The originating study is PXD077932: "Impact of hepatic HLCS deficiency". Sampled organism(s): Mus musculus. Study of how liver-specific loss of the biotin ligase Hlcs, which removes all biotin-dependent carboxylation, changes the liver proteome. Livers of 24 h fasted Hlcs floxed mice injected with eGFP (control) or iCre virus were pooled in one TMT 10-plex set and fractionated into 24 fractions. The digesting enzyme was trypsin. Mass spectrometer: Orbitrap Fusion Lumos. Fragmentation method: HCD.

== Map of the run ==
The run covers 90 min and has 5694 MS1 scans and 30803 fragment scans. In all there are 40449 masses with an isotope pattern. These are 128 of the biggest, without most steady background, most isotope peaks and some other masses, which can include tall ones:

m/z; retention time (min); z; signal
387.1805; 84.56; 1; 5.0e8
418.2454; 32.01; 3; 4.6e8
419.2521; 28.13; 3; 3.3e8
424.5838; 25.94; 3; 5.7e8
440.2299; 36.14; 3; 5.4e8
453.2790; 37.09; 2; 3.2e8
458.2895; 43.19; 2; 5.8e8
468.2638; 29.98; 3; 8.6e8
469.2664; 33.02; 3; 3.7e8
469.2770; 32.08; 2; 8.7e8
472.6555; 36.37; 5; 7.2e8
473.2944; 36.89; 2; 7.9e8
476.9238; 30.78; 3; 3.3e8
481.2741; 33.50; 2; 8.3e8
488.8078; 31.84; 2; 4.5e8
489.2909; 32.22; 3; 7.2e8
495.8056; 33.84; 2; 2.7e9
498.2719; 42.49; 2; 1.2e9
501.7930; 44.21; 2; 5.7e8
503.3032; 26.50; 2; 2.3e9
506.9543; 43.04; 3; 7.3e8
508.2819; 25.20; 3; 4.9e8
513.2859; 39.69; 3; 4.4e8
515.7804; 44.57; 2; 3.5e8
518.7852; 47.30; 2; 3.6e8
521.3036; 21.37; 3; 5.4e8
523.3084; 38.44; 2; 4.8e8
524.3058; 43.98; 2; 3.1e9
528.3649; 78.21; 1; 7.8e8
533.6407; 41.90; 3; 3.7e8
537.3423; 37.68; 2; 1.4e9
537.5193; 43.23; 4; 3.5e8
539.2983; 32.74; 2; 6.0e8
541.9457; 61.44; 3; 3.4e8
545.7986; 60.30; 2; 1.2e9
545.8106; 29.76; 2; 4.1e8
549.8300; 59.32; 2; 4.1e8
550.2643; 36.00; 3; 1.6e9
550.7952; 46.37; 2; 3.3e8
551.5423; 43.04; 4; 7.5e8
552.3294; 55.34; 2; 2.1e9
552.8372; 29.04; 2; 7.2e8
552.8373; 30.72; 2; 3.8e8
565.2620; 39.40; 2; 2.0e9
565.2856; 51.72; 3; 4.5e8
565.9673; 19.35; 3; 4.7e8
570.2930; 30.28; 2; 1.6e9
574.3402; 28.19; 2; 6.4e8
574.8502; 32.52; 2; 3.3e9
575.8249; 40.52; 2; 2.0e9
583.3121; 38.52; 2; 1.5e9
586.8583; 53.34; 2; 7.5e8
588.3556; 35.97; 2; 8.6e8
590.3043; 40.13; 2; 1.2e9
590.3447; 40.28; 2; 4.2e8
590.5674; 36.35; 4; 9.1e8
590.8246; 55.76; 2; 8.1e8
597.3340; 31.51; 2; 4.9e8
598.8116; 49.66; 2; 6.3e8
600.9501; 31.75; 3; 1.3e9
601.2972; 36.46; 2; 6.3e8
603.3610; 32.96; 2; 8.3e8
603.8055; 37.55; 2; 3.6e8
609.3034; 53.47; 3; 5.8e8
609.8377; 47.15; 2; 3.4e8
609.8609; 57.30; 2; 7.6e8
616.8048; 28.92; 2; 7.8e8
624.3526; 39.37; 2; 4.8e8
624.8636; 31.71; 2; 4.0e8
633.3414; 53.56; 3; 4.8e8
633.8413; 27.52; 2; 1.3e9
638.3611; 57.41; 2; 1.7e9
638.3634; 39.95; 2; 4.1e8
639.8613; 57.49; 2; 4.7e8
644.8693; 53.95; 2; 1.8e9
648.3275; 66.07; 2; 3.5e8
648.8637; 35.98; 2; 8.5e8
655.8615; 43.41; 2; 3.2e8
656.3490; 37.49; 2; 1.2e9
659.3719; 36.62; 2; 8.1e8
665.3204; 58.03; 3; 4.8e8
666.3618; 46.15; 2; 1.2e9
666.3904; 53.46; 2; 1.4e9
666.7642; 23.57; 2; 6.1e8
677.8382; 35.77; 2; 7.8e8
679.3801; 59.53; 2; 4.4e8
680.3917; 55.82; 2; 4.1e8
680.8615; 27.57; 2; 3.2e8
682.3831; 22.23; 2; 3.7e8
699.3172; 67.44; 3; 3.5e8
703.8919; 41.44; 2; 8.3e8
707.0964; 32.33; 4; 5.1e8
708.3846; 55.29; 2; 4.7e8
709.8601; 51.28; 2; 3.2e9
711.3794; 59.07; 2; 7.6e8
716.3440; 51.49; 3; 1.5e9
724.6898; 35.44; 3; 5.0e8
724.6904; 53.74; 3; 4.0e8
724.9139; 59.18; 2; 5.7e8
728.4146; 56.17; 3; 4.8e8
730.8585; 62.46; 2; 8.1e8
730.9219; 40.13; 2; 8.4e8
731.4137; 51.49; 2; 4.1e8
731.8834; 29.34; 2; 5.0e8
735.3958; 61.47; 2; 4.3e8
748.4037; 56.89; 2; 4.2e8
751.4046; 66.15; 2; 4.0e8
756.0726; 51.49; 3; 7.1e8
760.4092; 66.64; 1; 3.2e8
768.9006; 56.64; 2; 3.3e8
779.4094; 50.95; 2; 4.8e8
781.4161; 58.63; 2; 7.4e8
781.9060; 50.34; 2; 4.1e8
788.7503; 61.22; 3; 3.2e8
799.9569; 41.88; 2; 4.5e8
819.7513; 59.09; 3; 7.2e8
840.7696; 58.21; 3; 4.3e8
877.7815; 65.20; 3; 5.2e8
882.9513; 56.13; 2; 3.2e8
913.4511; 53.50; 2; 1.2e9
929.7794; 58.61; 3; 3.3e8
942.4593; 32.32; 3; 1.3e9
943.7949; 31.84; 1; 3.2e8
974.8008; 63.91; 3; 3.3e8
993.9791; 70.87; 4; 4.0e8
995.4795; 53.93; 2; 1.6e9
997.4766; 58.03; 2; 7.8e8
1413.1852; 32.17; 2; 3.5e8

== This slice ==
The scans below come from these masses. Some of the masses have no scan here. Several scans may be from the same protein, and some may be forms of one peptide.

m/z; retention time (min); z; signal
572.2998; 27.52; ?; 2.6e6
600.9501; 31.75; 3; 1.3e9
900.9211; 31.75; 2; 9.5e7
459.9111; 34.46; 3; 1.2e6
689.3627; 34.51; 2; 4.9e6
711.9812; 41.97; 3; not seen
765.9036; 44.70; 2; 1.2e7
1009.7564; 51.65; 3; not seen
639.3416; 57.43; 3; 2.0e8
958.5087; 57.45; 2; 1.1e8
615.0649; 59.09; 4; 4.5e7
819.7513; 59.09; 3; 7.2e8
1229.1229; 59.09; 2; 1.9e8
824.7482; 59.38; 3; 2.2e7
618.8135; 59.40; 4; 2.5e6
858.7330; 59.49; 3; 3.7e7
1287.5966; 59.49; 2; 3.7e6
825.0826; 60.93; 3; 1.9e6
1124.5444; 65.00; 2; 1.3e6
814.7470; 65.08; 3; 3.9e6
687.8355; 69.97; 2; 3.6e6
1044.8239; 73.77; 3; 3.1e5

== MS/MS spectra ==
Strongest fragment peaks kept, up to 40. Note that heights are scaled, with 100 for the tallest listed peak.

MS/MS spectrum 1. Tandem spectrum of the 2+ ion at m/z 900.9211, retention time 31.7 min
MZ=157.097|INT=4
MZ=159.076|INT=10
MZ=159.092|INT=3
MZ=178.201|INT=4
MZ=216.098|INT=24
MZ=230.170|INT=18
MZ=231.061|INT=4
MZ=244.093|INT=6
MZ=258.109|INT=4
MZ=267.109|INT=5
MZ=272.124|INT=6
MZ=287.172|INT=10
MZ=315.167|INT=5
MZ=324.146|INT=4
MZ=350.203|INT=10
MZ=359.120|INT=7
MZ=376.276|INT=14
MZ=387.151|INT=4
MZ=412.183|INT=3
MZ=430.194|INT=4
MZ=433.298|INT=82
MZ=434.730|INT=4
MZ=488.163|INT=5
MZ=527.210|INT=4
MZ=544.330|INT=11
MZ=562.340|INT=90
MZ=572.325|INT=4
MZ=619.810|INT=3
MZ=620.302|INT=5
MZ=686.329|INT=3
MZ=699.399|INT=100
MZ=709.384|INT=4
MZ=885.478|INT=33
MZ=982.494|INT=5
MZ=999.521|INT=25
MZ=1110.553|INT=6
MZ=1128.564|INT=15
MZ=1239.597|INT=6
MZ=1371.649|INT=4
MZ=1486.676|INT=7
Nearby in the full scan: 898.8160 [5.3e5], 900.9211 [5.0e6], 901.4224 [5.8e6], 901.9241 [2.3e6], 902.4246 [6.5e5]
Explained peaks:
mz,ion
376.276,y1 +K(tmt)
433.298,y2 +G
562.340,y3 +E
699.399,y4 +H
885.478,y5 +W
999.521,y6 +N
1128.564,y7 +E
1371.649,y9 +DQ
686.329,y9++
1486.676,y10 +D
159.076,b2 +SA
216.098,b3 +G
315.167,b4 +V
430.194,b5 +D
544.330,y3-H2O
982.494,y6-NH3
1110.553,y7-H2O
1239.597,y8-NH3
619.810,y8-H2O++
620.302,y8-NH3++
412.183,b5-H2O
527.210,b6-H2O
287.172,a4
157.097,internal GV
231.061,internal DD
244.093,internal DQ
258.109,internal QE
267.109,internal HE
272.124,internal GVD
324.146,internal WH
359.120,internal DDQ
387.151,internal GVDD
488.163,internal DDQE
159.092,Imm-W
230.170,cleaved tag
Leading candidate: SAGVDDQENWHEGK(tmt)
Posterior probability: 0.99
From: Cytosol aminopeptidase (Lap3, Q9CPY7)

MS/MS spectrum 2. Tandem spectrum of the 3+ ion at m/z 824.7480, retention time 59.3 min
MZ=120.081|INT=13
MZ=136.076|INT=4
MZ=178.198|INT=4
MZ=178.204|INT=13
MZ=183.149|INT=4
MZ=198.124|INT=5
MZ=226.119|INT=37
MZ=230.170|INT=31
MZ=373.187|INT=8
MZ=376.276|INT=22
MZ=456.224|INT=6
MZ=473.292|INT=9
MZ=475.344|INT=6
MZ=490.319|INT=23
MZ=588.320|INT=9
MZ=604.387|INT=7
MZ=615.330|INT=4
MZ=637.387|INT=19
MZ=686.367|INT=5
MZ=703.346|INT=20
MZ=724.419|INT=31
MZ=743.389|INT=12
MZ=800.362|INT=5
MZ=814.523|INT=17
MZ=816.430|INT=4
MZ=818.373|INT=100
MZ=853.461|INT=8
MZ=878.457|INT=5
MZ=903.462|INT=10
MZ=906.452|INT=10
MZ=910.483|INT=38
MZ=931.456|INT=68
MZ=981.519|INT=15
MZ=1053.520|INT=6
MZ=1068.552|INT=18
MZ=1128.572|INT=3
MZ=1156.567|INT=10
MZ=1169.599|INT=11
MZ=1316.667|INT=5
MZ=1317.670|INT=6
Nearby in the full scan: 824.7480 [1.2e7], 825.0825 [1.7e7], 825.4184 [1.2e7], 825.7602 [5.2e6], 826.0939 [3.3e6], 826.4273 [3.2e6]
Explained peaks:
mz,ion
376.276,y1 +K(tmt)
490.319,y2 +N
637.387,y3 +F
724.419,y4 +S
853.461,y5 +E
910.483,y6 +G
981.519,y7 +A
1068.552,y8 +S
1169.599,y9 +T
1316.667,y10 +F
473.292,b2 +DK(tmt)
588.320,b3 +D
703.346,b4 +D
818.373,b5 +D
931.456,b6 +L
1156.567,b8 +PQ
800.362,b5-H2O
903.462,a6
1128.572,a8
198.124,internal PQ-CO
226.119,internal PQ
373.187,internal PQF
120.081,Imm-F
230.170,cleaved tag
1317.670,y10 isotope
Leading candidate: DK(tmt)DDDLPQFTSAGESFNK(tmt)
Posterior probability: 0.99
From: Cytosol aminopeptidase (Lap3, Q9CPY7)

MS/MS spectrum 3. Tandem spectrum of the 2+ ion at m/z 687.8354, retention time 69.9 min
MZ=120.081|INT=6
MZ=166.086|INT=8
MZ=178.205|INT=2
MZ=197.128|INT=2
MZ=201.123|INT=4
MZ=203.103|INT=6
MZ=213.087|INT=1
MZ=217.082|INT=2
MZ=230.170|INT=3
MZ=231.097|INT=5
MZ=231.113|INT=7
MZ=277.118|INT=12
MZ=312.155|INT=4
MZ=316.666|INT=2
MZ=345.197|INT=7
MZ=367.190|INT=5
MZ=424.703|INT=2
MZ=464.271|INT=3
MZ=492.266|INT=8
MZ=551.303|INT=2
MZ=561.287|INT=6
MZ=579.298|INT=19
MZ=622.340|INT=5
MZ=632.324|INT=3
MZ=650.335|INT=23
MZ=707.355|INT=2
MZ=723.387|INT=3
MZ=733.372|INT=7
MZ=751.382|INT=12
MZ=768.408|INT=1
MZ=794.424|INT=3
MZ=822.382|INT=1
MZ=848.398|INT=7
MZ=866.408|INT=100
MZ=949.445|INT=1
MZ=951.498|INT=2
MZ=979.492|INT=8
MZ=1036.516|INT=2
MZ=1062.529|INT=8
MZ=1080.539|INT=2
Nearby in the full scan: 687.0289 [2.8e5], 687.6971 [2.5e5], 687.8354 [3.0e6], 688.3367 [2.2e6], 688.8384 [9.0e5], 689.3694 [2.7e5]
Explained peaks:
mz,ion
166.086,y1 +F
345.197,b1 +(tmt)-D
492.266,b2 +F
579.298,b3 +S
650.335,b4 +A
751.382,b5 +T
866.408,b6 +D
979.492,b7 +L
1080.539,b8 +T
277.118,y2-H2O
561.287,b3-H2O
632.324,b4-H2O
733.372,b5-H2O
848.398,b6-H2O
1062.529,b8-H2O
464.271,a2
551.303,a3
622.340,a4
723.387,a5
951.498,a7
203.103,internal TE-CO
213.087,internal TE-H2O
217.082,internal TD
231.097,internal TE
120.081,Imm-F
230.170,cleaved tag
Leading candidate: (tmt)-DFSATDLTEF
Posterior probability: 0.99
From: 3-ketoacyl-CoA thiolase, mitochondrial (Acaa2, Q8BWT1)

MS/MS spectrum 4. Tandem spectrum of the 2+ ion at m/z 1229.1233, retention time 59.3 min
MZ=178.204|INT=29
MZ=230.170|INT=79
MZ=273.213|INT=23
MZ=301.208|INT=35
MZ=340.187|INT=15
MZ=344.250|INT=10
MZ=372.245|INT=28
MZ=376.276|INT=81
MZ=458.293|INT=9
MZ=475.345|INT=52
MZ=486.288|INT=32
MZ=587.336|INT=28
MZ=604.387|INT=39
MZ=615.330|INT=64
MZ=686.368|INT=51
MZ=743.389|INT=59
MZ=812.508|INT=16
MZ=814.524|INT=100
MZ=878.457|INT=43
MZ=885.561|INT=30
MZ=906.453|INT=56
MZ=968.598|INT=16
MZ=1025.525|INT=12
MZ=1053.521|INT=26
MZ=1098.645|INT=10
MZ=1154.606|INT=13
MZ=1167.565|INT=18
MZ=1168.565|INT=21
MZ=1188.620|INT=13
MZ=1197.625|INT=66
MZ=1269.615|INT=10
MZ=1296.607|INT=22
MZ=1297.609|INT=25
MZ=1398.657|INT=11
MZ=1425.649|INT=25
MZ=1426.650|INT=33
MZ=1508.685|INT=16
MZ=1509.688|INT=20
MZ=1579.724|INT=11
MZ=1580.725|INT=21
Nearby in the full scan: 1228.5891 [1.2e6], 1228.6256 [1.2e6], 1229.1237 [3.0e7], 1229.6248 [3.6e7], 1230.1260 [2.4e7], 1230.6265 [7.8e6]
Explained peaks:
mz,ion
376.276,y1 +K(tmt)
475.345,y2 +V
604.387,y3 +E
814.524,y5 +PI
885.561,y6 +A
301.208,b1 +(tmt)-A
372.245,b2 +A
486.288,b3 +N
615.330,b4 +E
686.368,b5 +A
743.389,b6 +G
906.453,b7 +Y
1053.521,b8 +F
1167.565,b9 +N
1296.607,b10 +E
1425.649,b11 +E
968.598,y7-CH4SO
1508.685,b12-CH4SO
1579.724,b13-CH4SO
273.213,a1
344.250,a2
458.293,a3
587.336,a4
878.457,a7
1025.525,a8
340.187,internal PIE
230.170,cleaved tag
1168.565,b9 isotope
1297.609,b10 isotope
1426.650,b11 isotope
1509.688,b12-CH4SO isotope
1580.725,b13-CH4SO isotope
Leading candidate: (tmt)-AANEAGYFNEEM(ox)APIEVK(tmt)
Posterior probability: 0.99
From: 3-ketoacyl-CoA thiolase, mitochondrial (Acaa2, Q8BWT1)

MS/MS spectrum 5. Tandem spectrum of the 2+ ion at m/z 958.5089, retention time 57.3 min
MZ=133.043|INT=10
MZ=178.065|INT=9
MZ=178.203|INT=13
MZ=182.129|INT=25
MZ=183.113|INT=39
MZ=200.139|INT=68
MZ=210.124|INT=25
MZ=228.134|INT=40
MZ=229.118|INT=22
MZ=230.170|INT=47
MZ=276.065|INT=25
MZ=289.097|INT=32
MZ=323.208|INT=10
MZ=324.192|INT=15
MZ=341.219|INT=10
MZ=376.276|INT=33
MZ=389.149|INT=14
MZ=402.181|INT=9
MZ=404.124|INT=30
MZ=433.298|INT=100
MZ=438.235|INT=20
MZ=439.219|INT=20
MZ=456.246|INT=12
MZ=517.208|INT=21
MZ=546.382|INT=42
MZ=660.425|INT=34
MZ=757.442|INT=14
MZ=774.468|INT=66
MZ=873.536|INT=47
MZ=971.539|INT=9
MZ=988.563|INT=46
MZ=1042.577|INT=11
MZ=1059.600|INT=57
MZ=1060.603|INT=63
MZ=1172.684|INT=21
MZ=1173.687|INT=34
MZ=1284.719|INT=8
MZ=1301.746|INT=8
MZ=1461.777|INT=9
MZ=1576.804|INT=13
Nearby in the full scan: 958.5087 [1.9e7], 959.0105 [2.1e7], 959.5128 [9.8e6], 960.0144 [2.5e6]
Explained peaks:
mz,ion
376.276,y1 +K(tmt)
433.298,y2 +G
546.382,y3 +L
660.425,y4 +N
774.468,y5 +N
873.536,y6 +V
988.563,y7 +D
1059.600,y8 +A
1172.684,y9 +L
228.134,b2 +QV
341.219,b3 +I
456.246,b4 +D
757.442,y5-NH3
971.539,y7-NH3
1042.577,y8-NH3
210.124,b2-H2O
323.208,b3-H2O
324.192,b3-NH3
438.235,b4-H2O
439.219,b4-NH3
200.139,a2
229.118,internal ID
276.065,internal DC(cam)
289.097,internal C(cam)Q
389.149,internal IDC(cam)
402.181,internal C(cam)QL
404.124,internal DC(cam)Q
517.208,internal IDC(cam)Q
133.043,Imm-C(cam)
230.170,cleaved tag
1060.603,y8 isotope
Leading candidate: QVIDC(cam)QLADVNNLGK(tmt)
Posterior probability: 0.99
From: Cytosol aminopeptidase (Lap3, Q9CPY7)

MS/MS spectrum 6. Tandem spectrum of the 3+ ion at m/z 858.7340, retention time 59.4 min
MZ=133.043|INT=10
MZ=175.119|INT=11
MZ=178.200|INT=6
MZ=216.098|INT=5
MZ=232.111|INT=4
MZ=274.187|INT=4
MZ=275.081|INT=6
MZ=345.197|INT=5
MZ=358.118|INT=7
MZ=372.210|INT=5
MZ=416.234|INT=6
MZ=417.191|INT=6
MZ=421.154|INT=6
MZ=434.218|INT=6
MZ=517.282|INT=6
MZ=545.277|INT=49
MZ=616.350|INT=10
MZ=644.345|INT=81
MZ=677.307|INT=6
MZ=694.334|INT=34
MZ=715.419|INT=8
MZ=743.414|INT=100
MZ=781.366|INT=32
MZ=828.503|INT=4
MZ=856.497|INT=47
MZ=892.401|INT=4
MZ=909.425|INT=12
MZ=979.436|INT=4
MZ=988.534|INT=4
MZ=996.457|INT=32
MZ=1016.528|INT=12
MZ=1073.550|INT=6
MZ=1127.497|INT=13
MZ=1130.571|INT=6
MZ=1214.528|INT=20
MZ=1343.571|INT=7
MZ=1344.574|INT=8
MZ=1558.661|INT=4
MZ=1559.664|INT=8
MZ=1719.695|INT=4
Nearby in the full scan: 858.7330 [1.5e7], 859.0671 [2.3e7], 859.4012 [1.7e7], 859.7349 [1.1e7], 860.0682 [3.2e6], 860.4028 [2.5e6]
Explained peaks:
mz,ion
175.119,y1 +R
274.187,y2 +V
434.218,y3 +C(cam)
694.334,y5 +PY
781.366,y6 +S
909.425,y7 +Q
996.457,y8 +S
1127.497,y9 +M
1214.528,y10 +S
1343.571,y11 +E
1558.661,y14 +GGT
345.197,b1 +(tmt)-D
416.234,b2 +A
545.277,b3 +E
644.345,b4 +V
743.414,b5 +V
856.497,b6 +L
1016.528,b7 +C(cam)
1073.550,b8 +G
1130.571,b9 +G
417.191,y3-NH3
677.307,y5-NH3
892.401,y7-NH3
979.436,y8-NH3
517.282,a3
616.350,a4
715.419,a5
828.503,a6
988.534,a7
216.098,internal SQ
275.081,internal C(cam)GG
421.154,internal PYC(cam)
133.043,Imm-C(cam)
1344.574,y11 isotope
1559.664,y14 isotope
Leading candidate: (tmt)-DAEVVLC(cam)GGTESMSQSPYC(cam)VR
Posterior probability: 0.99
From: 3-ketoacyl-CoA thiolase, mitochondrial (Acaa2, Q8BWT1)

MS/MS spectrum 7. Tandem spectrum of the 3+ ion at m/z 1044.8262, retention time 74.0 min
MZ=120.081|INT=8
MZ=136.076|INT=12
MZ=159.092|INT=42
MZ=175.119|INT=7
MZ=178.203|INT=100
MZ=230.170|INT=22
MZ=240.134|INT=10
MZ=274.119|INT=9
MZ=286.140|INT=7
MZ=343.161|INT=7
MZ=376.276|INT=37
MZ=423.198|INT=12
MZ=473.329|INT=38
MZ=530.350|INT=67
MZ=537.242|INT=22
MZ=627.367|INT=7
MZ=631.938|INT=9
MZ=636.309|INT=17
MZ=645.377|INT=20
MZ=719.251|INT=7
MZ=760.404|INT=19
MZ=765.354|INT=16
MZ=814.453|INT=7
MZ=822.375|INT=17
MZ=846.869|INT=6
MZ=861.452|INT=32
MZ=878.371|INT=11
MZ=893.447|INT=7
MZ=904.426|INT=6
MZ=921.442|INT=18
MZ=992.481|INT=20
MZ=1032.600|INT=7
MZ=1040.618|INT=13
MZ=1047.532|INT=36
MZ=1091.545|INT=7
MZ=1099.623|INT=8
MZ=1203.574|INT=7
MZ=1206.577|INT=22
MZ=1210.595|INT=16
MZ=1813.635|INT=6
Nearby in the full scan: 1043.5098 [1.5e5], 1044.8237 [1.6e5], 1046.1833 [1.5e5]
Explained peaks:
mz,ion
376.276,y1 +K(tmt)
473.329,y2 +P
530.350,y3 +G
645.377,y4 +D
760.404,y5 +D
861.452,y6 +T
1047.532,y7 +W
1210.595,y8 +Y
286.140,b3 +DGI
423.198,b4 +H
537.242,b5 +N
636.309,b6 +V
765.354,b7 +E
822.375,b8 +G
921.442,b9 +V
992.481,b10 +A
1091.545,b11 +V
1206.577,b12 +D
627.367,y4-H2O
893.447,a9
343.161,internal NVE
136.076,Imm-Y
159.092,Imm-W
230.170,cleaved tag
Leading candidate: DGIHNVEGVAVDWMGDNLYWTDDGPK(tmt)
Posterior probability: 0.99
From: Prolow-density lipoprotein receptor-related protein 1 (Lrp1, Q91ZX7)

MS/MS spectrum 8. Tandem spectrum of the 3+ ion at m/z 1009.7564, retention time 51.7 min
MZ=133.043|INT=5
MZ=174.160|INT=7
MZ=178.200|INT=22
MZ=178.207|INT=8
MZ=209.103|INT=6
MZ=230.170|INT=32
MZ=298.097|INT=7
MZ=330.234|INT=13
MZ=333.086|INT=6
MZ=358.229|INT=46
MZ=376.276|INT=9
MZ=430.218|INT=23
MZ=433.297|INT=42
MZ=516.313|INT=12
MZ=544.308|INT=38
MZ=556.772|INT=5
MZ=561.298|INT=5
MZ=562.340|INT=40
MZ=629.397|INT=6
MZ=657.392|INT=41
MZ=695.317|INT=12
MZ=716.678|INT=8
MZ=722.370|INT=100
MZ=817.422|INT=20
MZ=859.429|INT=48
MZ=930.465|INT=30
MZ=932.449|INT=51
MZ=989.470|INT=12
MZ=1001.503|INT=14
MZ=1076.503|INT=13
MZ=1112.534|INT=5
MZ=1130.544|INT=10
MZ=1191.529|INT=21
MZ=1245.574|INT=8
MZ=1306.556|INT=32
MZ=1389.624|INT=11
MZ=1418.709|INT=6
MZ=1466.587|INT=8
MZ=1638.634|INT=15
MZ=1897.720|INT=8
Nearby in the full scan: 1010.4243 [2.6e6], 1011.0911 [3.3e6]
Explained peaks:
mz,ion
376.276,y1 +K(tmt)
433.297,y2 +G
562.340,y3 +E
722.370,y4 +C(cam)
859.429,y5 +H
430.218,y5++
930.465,y6 +A
1001.503,y7 +A
1130.544,y8 +E
1245.574,y9 +D
1389.624,y11 +GS
695.317,y11++
358.229,b1 +(tmt)-Q
544.308,b2 +W
657.392,b3 +L
817.422,b4 +C(cam)
932.449,b5 +D
989.470,b6 +G
1076.503,b7 +S
1191.529,b8 +D
1306.556,b9 +D
1466.587,b10 +C(cam)
1638.634,b12 +GD
1897.720,b15 +GSD
1112.534,y8-H2O
556.772,y8-H2O++
330.234,a1
516.313,a2
629.397,a3
209.103,internal AH
298.097,internal HC(cam)
333.086,internal C(cam)DG
133.043,Imm-C(cam)
230.170,cleaved tag
Leading candidate: (tmt)-QWLC(cam)DGSDDC(cam)GDGSDEAAHC(cam)EGK(tmt)
Posterior probability: 0.99
From: Prolow-density lipoprotein receptor-related protein 1 (Lrp1, Q91ZX7)

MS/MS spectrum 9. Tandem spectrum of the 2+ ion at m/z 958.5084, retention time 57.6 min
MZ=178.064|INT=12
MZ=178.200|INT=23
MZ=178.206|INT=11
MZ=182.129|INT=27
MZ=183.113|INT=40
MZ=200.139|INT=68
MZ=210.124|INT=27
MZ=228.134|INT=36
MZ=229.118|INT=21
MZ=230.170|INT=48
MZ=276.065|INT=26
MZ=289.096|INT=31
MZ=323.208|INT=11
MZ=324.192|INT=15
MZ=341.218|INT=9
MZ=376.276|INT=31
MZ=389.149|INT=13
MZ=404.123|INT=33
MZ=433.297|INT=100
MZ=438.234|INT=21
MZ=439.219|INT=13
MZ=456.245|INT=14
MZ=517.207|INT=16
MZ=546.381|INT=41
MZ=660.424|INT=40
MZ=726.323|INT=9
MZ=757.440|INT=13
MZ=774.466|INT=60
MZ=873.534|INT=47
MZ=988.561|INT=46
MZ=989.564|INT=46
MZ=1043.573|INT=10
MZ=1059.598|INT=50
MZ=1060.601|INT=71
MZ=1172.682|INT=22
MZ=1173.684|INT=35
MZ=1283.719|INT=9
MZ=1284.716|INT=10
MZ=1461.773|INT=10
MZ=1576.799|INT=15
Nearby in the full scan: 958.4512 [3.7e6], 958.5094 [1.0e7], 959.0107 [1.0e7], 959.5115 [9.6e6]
The same precursor as scan 5 and at about the same time. Recurring here: that scan's y2, y3, y4, y5, y6, y7, y8 and y9.
Explained peaks:
mz,ion
376.276,y1 +K(tmt)
433.297,y2 +G
546.381,y3 +L
660.424,y4 +N
774.466,y5 +N
873.534,y6 +V
988.561,y7 +D
1059.598,y8 +A
1172.682,y9 +L
228.134,b2 +QV
341.218,b3 +I
456.245,b4 +D
757.440,y5-NH3
1283.719,y10-NH3
210.124,b2-H2O
323.208,b3-H2O
324.192,b3-NH3
438.234,b4-H2O
439.219,b4-NH3
726.323,b6-H2O
200.139,a2
229.118,internal ID
276.065,internal DC(cam)
289.096,internal C(cam)Q
389.149,internal IDC(cam)
404.123,internal DC(cam)Q
517.207,internal IDC(cam)Q
230.170,cleaved tag
989.564,y7 isotope
1284.716,y10-NH3 isotope
Leading candidate: QVIDC(cam)QLADVNNLGK(tmt)
Posterior probability: 0.99
From: Cytosol aminopeptidase (Lap3, Q9CPY7)

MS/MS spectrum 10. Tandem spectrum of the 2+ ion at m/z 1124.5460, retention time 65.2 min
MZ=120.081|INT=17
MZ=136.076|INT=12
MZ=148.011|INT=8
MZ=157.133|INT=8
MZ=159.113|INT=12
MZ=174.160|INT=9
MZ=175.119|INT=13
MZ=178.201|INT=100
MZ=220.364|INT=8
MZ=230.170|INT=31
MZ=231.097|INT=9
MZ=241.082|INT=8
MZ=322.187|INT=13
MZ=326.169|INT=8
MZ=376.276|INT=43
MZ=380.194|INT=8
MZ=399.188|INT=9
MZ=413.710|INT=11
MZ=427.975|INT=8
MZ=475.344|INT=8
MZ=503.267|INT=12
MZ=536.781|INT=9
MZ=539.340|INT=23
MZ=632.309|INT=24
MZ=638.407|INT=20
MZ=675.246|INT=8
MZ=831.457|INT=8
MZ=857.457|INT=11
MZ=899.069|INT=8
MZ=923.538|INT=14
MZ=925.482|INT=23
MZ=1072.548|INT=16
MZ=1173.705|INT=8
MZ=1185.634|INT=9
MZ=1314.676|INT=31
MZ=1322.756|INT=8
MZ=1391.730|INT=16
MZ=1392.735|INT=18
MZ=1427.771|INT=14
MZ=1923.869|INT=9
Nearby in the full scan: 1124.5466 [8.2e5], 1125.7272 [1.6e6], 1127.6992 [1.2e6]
Explained peaks:
mz,ion
503.267,b3 +(tmt)-GSE
632.309,b4 +E
925.482,b7 +PPV
1072.548,b8 +F
1185.634,b9 +L
1314.676,b10 +E
1427.771,b11 +I
380.194,internal EIH
120.081,Imm-F
136.076,Imm-Y
230.170,cleaved tag
Leading candidate: (tmt)-GSEEPPVFLEIHYM(ox)GSPN
Posterior probability: 0.80
Other candidates: other 0.20
From: Cytosol aminopeptidase (Lap3, Q9CPY7), if the peptide is right

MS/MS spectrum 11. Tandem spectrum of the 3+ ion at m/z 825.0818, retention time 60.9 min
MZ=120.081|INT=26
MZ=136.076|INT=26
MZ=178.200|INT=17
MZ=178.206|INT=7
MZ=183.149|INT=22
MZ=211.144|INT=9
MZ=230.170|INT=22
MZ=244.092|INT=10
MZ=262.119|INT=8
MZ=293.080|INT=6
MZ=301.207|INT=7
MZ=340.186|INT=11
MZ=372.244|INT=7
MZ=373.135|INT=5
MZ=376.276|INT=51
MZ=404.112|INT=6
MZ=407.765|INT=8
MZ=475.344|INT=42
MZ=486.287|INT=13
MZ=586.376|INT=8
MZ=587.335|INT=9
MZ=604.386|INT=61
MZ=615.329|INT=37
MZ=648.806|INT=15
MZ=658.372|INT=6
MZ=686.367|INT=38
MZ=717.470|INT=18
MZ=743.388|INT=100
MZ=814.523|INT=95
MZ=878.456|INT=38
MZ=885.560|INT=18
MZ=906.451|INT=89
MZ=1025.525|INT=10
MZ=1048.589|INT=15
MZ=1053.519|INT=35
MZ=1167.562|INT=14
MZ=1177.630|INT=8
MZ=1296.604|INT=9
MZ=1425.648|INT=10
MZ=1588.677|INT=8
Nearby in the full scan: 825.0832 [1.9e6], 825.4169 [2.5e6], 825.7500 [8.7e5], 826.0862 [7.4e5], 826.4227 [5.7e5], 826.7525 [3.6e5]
Against scan 4, the neutral mass is about 15.99 Da heavier. The peaks in common include scan 4's b9, b10, b11, y1, y2, y3, y5 and y6.
Explained peaks:
mz,ion
376.276,y1 +K(tmt)
475.344,y2 +V
604.386,y3 +E
717.470,y4 +I
814.523,y5 +P
407.765,y5++
885.560,y6 +A
1048.589,y7 +M(diox)
1177.630,y8 +E
301.207,b1 +(tmt)-A
372.244,b2 +A
486.287,b3 +N
615.329,b4 +E
686.367,b5 +A
743.388,b6 +G
906.451,b7 +Y
1053.519,b8 +F
1167.562,b9 +N
1296.604,b10 +E
1425.648,b11 +E
1588.677,b12 +M(diox)
586.376,y3-H2O
587.335,a4
658.372,a5
878.456,a7
1025.525,a8
183.149,internal PI-CO
211.144,internal PI
244.092,internal NE
262.119,internal FN
293.080,internal EM(diox)
340.186,internal PIE
373.135,internal NEE
120.081,Imm-F
136.076,Imm-Y
230.170,cleaved tag
Leading candidate: (tmt)-AANEAGYFNEEM(diox)APIEVK(tmt)
Posterior probability: 0.90
From: 3-ketoacyl-CoA thiolase, mitochondrial (Acaa2, Q8BWT1)

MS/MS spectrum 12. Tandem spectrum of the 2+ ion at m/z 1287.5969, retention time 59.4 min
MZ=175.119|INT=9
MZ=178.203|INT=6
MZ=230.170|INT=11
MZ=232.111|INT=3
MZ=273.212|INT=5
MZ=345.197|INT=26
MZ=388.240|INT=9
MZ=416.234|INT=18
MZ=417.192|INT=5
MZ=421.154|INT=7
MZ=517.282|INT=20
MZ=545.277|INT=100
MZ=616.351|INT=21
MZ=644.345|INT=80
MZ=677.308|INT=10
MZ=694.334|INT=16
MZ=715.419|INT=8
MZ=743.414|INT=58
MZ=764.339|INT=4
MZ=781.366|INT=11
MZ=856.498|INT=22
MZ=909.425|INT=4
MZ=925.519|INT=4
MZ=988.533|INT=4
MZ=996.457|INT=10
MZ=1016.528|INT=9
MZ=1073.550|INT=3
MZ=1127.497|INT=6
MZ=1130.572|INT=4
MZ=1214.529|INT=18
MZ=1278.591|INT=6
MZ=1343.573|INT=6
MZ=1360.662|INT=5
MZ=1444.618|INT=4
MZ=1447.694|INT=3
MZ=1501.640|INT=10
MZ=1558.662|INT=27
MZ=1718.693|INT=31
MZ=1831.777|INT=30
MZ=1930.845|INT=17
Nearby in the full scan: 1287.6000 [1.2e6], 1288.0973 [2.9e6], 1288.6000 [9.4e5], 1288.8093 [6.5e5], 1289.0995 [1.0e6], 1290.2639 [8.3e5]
The same neutral mass as scan 6, at another charge and at about the same time. Recurring here: that scan's y5, y6, y7, y8, y9, y10, y11 and y14.
Explained peaks:
mz,ion
175.119,y1 +R
694.334,y5
781.366,y6 +S
909.425,y7 +Q
996.457,y8 +S
1127.497,y9 +M
1214.529,y10 +S
1343.573,y11 +E
1444.618,y12 +T
1501.640,y13 +G
1558.662,y14 +G
1718.693,y15 +C(cam)
1831.777,y16 +L
1930.845,y17 +V
345.197,b1 +(tmt)-D
416.234,b2 +A
545.277,b3 +E
644.345,b4 +V
743.414,b5 +V
856.498,b6 +L
1016.528,b7 +C(cam)
1073.550,b8 +G
1130.572,b9 +G
1360.662,b11 +TE
1447.694,b12 +S
417.192,y3-NH3
677.308,y5-NH3
764.339,y6-NH3
388.240,a2
517.282,a3
616.351,a4
715.419,a5
988.533,a7
1278.591,parent-H2O++
421.154,internal PYC(cam)
230.170,cleaved tag
Leading candidate: (tmt)-DAEVVLC(cam)GGTESMSQSPYC(cam)VR
Posterior probability: 0.99
From: 3-ketoacyl-CoA thiolase, mitochondrial (Acaa2, Q8BWT1)

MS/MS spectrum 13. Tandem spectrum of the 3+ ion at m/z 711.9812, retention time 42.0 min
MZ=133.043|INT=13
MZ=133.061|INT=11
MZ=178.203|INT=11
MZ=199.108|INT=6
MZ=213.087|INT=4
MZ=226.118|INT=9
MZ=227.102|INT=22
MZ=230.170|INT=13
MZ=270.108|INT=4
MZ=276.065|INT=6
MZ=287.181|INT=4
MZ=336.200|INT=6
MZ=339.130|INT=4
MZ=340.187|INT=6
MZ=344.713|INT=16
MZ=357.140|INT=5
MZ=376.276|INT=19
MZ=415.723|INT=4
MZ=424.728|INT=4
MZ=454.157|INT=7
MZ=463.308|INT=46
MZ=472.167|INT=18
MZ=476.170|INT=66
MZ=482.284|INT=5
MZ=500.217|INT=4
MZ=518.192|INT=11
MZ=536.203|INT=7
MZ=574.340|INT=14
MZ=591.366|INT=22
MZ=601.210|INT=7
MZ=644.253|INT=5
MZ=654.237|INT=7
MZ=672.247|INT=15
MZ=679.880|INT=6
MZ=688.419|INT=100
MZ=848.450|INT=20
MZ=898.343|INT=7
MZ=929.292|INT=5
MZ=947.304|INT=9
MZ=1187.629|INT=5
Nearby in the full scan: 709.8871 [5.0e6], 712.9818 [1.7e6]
Explained peaks:
mz,ion
376.276,y1 +K(tmt)
463.308,y2 +S
591.366,y3 +Q
688.419,y4 +P
344.713,y4++
848.450,y5 +C(cam)
424.728,y5++
1187.629,y8 +PEI
276.065,b2 +DC(cam)
947.304,b9
574.340,y3-NH3
287.181,y3-H2O++
336.200,y4-NH3++
415.723,y5-H2O++
929.292,b9-H2O
199.108,internal PE-CO
213.087,internal PD
226.118,internal PQ
227.102,internal PE
270.108,internal PDG
340.187,internal PEI
357.140,internal PDGS
472.167,internal PDGSD
500.217,internal PEIC(cam)
601.210,internal PDGSDE
133.043,Imm-C(cam)
230.170,cleaved tag
Leading candidate: DC(cam)PDGSDEAPEIC(cam)PQSK(tmt)
Posterior probability: 0.90
From: Prolow-density lipoprotein receptor-related protein 1 (Lrp1, Q91ZX7)

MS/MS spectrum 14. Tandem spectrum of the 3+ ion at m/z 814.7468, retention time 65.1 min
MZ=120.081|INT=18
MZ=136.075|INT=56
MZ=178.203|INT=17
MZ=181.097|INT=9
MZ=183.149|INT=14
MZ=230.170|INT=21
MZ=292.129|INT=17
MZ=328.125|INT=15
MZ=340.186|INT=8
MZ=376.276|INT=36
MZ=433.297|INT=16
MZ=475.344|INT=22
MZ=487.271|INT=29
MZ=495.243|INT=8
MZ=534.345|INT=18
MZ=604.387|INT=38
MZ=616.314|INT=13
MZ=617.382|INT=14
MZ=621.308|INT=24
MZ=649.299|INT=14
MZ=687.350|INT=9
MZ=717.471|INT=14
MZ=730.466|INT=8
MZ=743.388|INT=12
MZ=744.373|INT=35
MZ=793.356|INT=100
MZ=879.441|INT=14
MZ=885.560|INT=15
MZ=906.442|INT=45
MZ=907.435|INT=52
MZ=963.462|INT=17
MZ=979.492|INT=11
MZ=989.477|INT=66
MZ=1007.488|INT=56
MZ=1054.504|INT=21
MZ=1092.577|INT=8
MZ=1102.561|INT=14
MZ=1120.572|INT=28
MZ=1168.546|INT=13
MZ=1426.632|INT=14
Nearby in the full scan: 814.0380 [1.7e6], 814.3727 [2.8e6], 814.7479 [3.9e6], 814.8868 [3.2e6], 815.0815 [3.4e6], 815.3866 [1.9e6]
Relative to scan 4, this peptide measures about 15.01 Da lighter. The peaks in common include scan 4's y1, y2, y3 and y6.
Explained peaks:
mz,ion
376.276,y1 +K(tmt)
475.344,y2 +V
604.387,y3 +E
717.471,y4 +I
885.560,y6 +AP
487.271,b3 +(tmt)-AAN(deam)
616.314,b4 +E
687.350,b5 +A
744.373,b6 +G
907.435,b7 +Y
1054.504,b8 +F
1168.546,b9 +N
1426.632,b11 +EE
879.441,a7
292.129,internal AGY
340.186,internal PIE
120.081,Imm-F
136.075,Imm-Y
230.170,cleaved tag
Leading candidate: (tmt)-AAN(deam)EAGYFNEEMAPIEVK(tmt)
Posterior probability: 0.95
From: 3-ketoacyl-CoA thiolase, mitochondrial (Acaa2, Q8BWT1)

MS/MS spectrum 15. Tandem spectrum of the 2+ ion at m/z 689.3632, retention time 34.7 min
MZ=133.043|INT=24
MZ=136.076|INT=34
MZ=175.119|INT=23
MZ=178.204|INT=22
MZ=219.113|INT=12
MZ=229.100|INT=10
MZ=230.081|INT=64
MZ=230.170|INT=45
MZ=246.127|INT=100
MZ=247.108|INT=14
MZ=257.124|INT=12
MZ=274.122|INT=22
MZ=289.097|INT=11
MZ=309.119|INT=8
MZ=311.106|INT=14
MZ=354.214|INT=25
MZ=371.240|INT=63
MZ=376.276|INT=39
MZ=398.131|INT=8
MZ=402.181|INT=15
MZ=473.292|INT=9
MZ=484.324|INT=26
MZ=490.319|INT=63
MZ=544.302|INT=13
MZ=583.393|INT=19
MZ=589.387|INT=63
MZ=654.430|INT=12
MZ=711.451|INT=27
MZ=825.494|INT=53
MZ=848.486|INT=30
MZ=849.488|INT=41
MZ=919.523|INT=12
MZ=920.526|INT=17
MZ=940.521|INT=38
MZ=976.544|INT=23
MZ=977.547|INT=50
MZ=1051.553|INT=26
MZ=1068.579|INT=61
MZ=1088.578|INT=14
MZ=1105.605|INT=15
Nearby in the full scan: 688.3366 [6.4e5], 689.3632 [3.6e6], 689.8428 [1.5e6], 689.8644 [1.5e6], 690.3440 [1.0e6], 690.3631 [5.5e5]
Explained peaks:
mz,ion
376.276,y1 +K(tmt)
490.319,y2 +N
589.387,y3 +V
848.486,y5 +C(cam)V
919.523,y6 +A
976.544,y7 +G
274.122,b2 +C(cam)L
402.181,b3 +Q
473.292,y2-NH3
133.043,a1
246.127,a2
257.124,internal QGA
289.097,internal GAC(cam)
230.170,cleaved tag
Leading candidate: C(cam)LQGAC(cam)VVNK(tmt)
Posterior probability: 0.99
From: Prolow-density lipoprotein receptor-related protein 1 (Lrp1, Q91ZX7)

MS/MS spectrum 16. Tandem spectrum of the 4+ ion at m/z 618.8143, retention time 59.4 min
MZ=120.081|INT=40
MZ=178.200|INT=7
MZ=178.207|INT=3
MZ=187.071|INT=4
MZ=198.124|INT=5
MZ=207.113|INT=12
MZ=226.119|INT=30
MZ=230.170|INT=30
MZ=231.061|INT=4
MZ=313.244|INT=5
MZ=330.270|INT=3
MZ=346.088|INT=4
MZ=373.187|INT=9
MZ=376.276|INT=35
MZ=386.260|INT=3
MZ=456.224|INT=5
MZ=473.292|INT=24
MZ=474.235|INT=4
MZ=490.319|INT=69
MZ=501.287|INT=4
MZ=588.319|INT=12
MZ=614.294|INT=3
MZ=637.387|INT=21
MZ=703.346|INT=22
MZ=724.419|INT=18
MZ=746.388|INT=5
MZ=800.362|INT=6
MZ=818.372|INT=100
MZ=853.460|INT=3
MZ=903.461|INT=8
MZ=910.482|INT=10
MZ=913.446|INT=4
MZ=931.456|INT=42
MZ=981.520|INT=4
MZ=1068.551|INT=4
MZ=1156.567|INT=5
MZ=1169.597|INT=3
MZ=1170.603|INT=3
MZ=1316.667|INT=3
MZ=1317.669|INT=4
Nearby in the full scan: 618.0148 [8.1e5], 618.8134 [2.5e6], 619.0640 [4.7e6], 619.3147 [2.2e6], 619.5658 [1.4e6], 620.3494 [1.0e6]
Same neutral mass as scan 2, in a different charge state and at about the same time. The peaks in common include that scan's y3, y4, y5, y6, y7, y8, y9 and y10.
Explained peaks:
mz,ion
376.276,y1 +K(tmt)
490.319,y2 +N
637.387,y3 +F
724.419,y4 +S
853.460,y5 +E
910.482,y6 +G
981.520,y7 +A
1068.551,y8 +S
1169.597,y9 +T
1316.667,y10 +F
473.292,b2 +DK(tmt)
588.319,b3 +D
703.346,b4 +D
818.372,b5 +D
931.456,b6 +L
1156.567,b8 +PQ
800.362,b5-H2O
913.446,b6-H2O
903.461,a6
187.071,internal GE
198.124,internal PQ-CO
226.119,internal PQ
231.061,internal DD
346.088,internal DDD
373.187,internal PQF
474.235,internal PQFT
120.081,Imm-F
230.170,cleaved tag
1170.603,y9 isotope
1317.669,y10 isotope
Leading candidate: DK(tmt)DDDLPQFTSAGESFNK(tmt)
Posterior probability: 0.99
From: Cytosol aminopeptidase (Lap3, Q9CPY7)

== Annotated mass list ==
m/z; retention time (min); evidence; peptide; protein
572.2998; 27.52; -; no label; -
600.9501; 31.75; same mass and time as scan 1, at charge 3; SAGVDDQENWHEGK(tmt); Lap3
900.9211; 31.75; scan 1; SAGVDDQENWHEGK(tmt); Lap3
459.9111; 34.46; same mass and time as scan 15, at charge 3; C(cam)LQGAC(cam)VVNK(tmt); Lrp1
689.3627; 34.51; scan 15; C(cam)LQGAC(cam)VVNK(tmt); Lrp1
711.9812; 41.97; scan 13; DC(cam)PDGSDEAPEIC(cam)PQSK(tmt); Lrp1
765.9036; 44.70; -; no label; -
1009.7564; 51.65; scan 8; (tmt)-QWLC(cam)DGSDDC(cam)GDGSDEAAHC(cam)EGK(tmt); Lrp1
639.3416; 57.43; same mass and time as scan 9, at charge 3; QVIDC(cam)QLADVNNLGK(tmt); Lap3
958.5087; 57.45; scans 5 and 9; QVIDC(cam)QLADVNNLGK(tmt); Lap3
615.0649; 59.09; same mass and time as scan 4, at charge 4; (tmt)-AANEAGYFNEEM(ox)APIEVK(tmt); Acaa2
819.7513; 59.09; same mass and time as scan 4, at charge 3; (tmt)-AANEAGYFNEEM(ox)APIEVK(tmt); Acaa2
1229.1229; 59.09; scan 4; (tmt)-AANEAGYFNEEM(ox)APIEVK(tmt); Acaa2
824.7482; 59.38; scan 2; DK(tmt)DDDLPQFTSAGESFNK(tmt); Lap3
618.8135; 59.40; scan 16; DK(tmt)DDDLPQFTSAGESFNK(tmt); Lap3
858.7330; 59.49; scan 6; (tmt)-DAEVVLC(cam)GGTESMSQSPYC(cam)VR; Acaa2
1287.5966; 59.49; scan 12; (tmt)-DAEVVLC(cam)GGTESMSQSPYC(cam)VR; Acaa2
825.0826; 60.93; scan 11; (tmt)-AANEAGYFNEEM(diox)APIEVK(tmt); Acaa2
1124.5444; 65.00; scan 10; (tmt)-GSEEPPVFLEIHYM(ox)GSPN (uncertain); Lap3, if the peptide is right
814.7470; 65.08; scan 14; (tmt)-AAN(deam)EAGYFNEEMAPIEVK(tmt); Acaa2
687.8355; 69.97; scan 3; (tmt)-DFSATDLTEF; Acaa2
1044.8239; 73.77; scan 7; DGIHNVEGVAVDWMGDNLYWTDDGPK(tmt); Lrp1

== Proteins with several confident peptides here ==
- Scans 1, 2, 5, 9 and 16: 3 peptides of Cytosol aminopeptidase (Lap3, Q9CPY7). These scans cover residues 44-61, 105-118 and 441-455 of its 519 residues. Scan 10 may belong here too.
- Scans 3, 4, 6, 11, 12 and 14: 3 peptides of 3-ketoacyl-CoA thiolase, mitochondrial (Acaa2, Q8BWT1). These scans cover residues 26-35, 110-130 and 192-209 of its 397 residues.
- Scans 7, 8, 13 and 15: 4 peptides of Prolow-density lipoprotein receptor-related protein 1 (Lrp1, Q91ZX7). These scans cover residues 53-69, 600-625, 2751-2773 and 4348-4357 of its 4545 residues.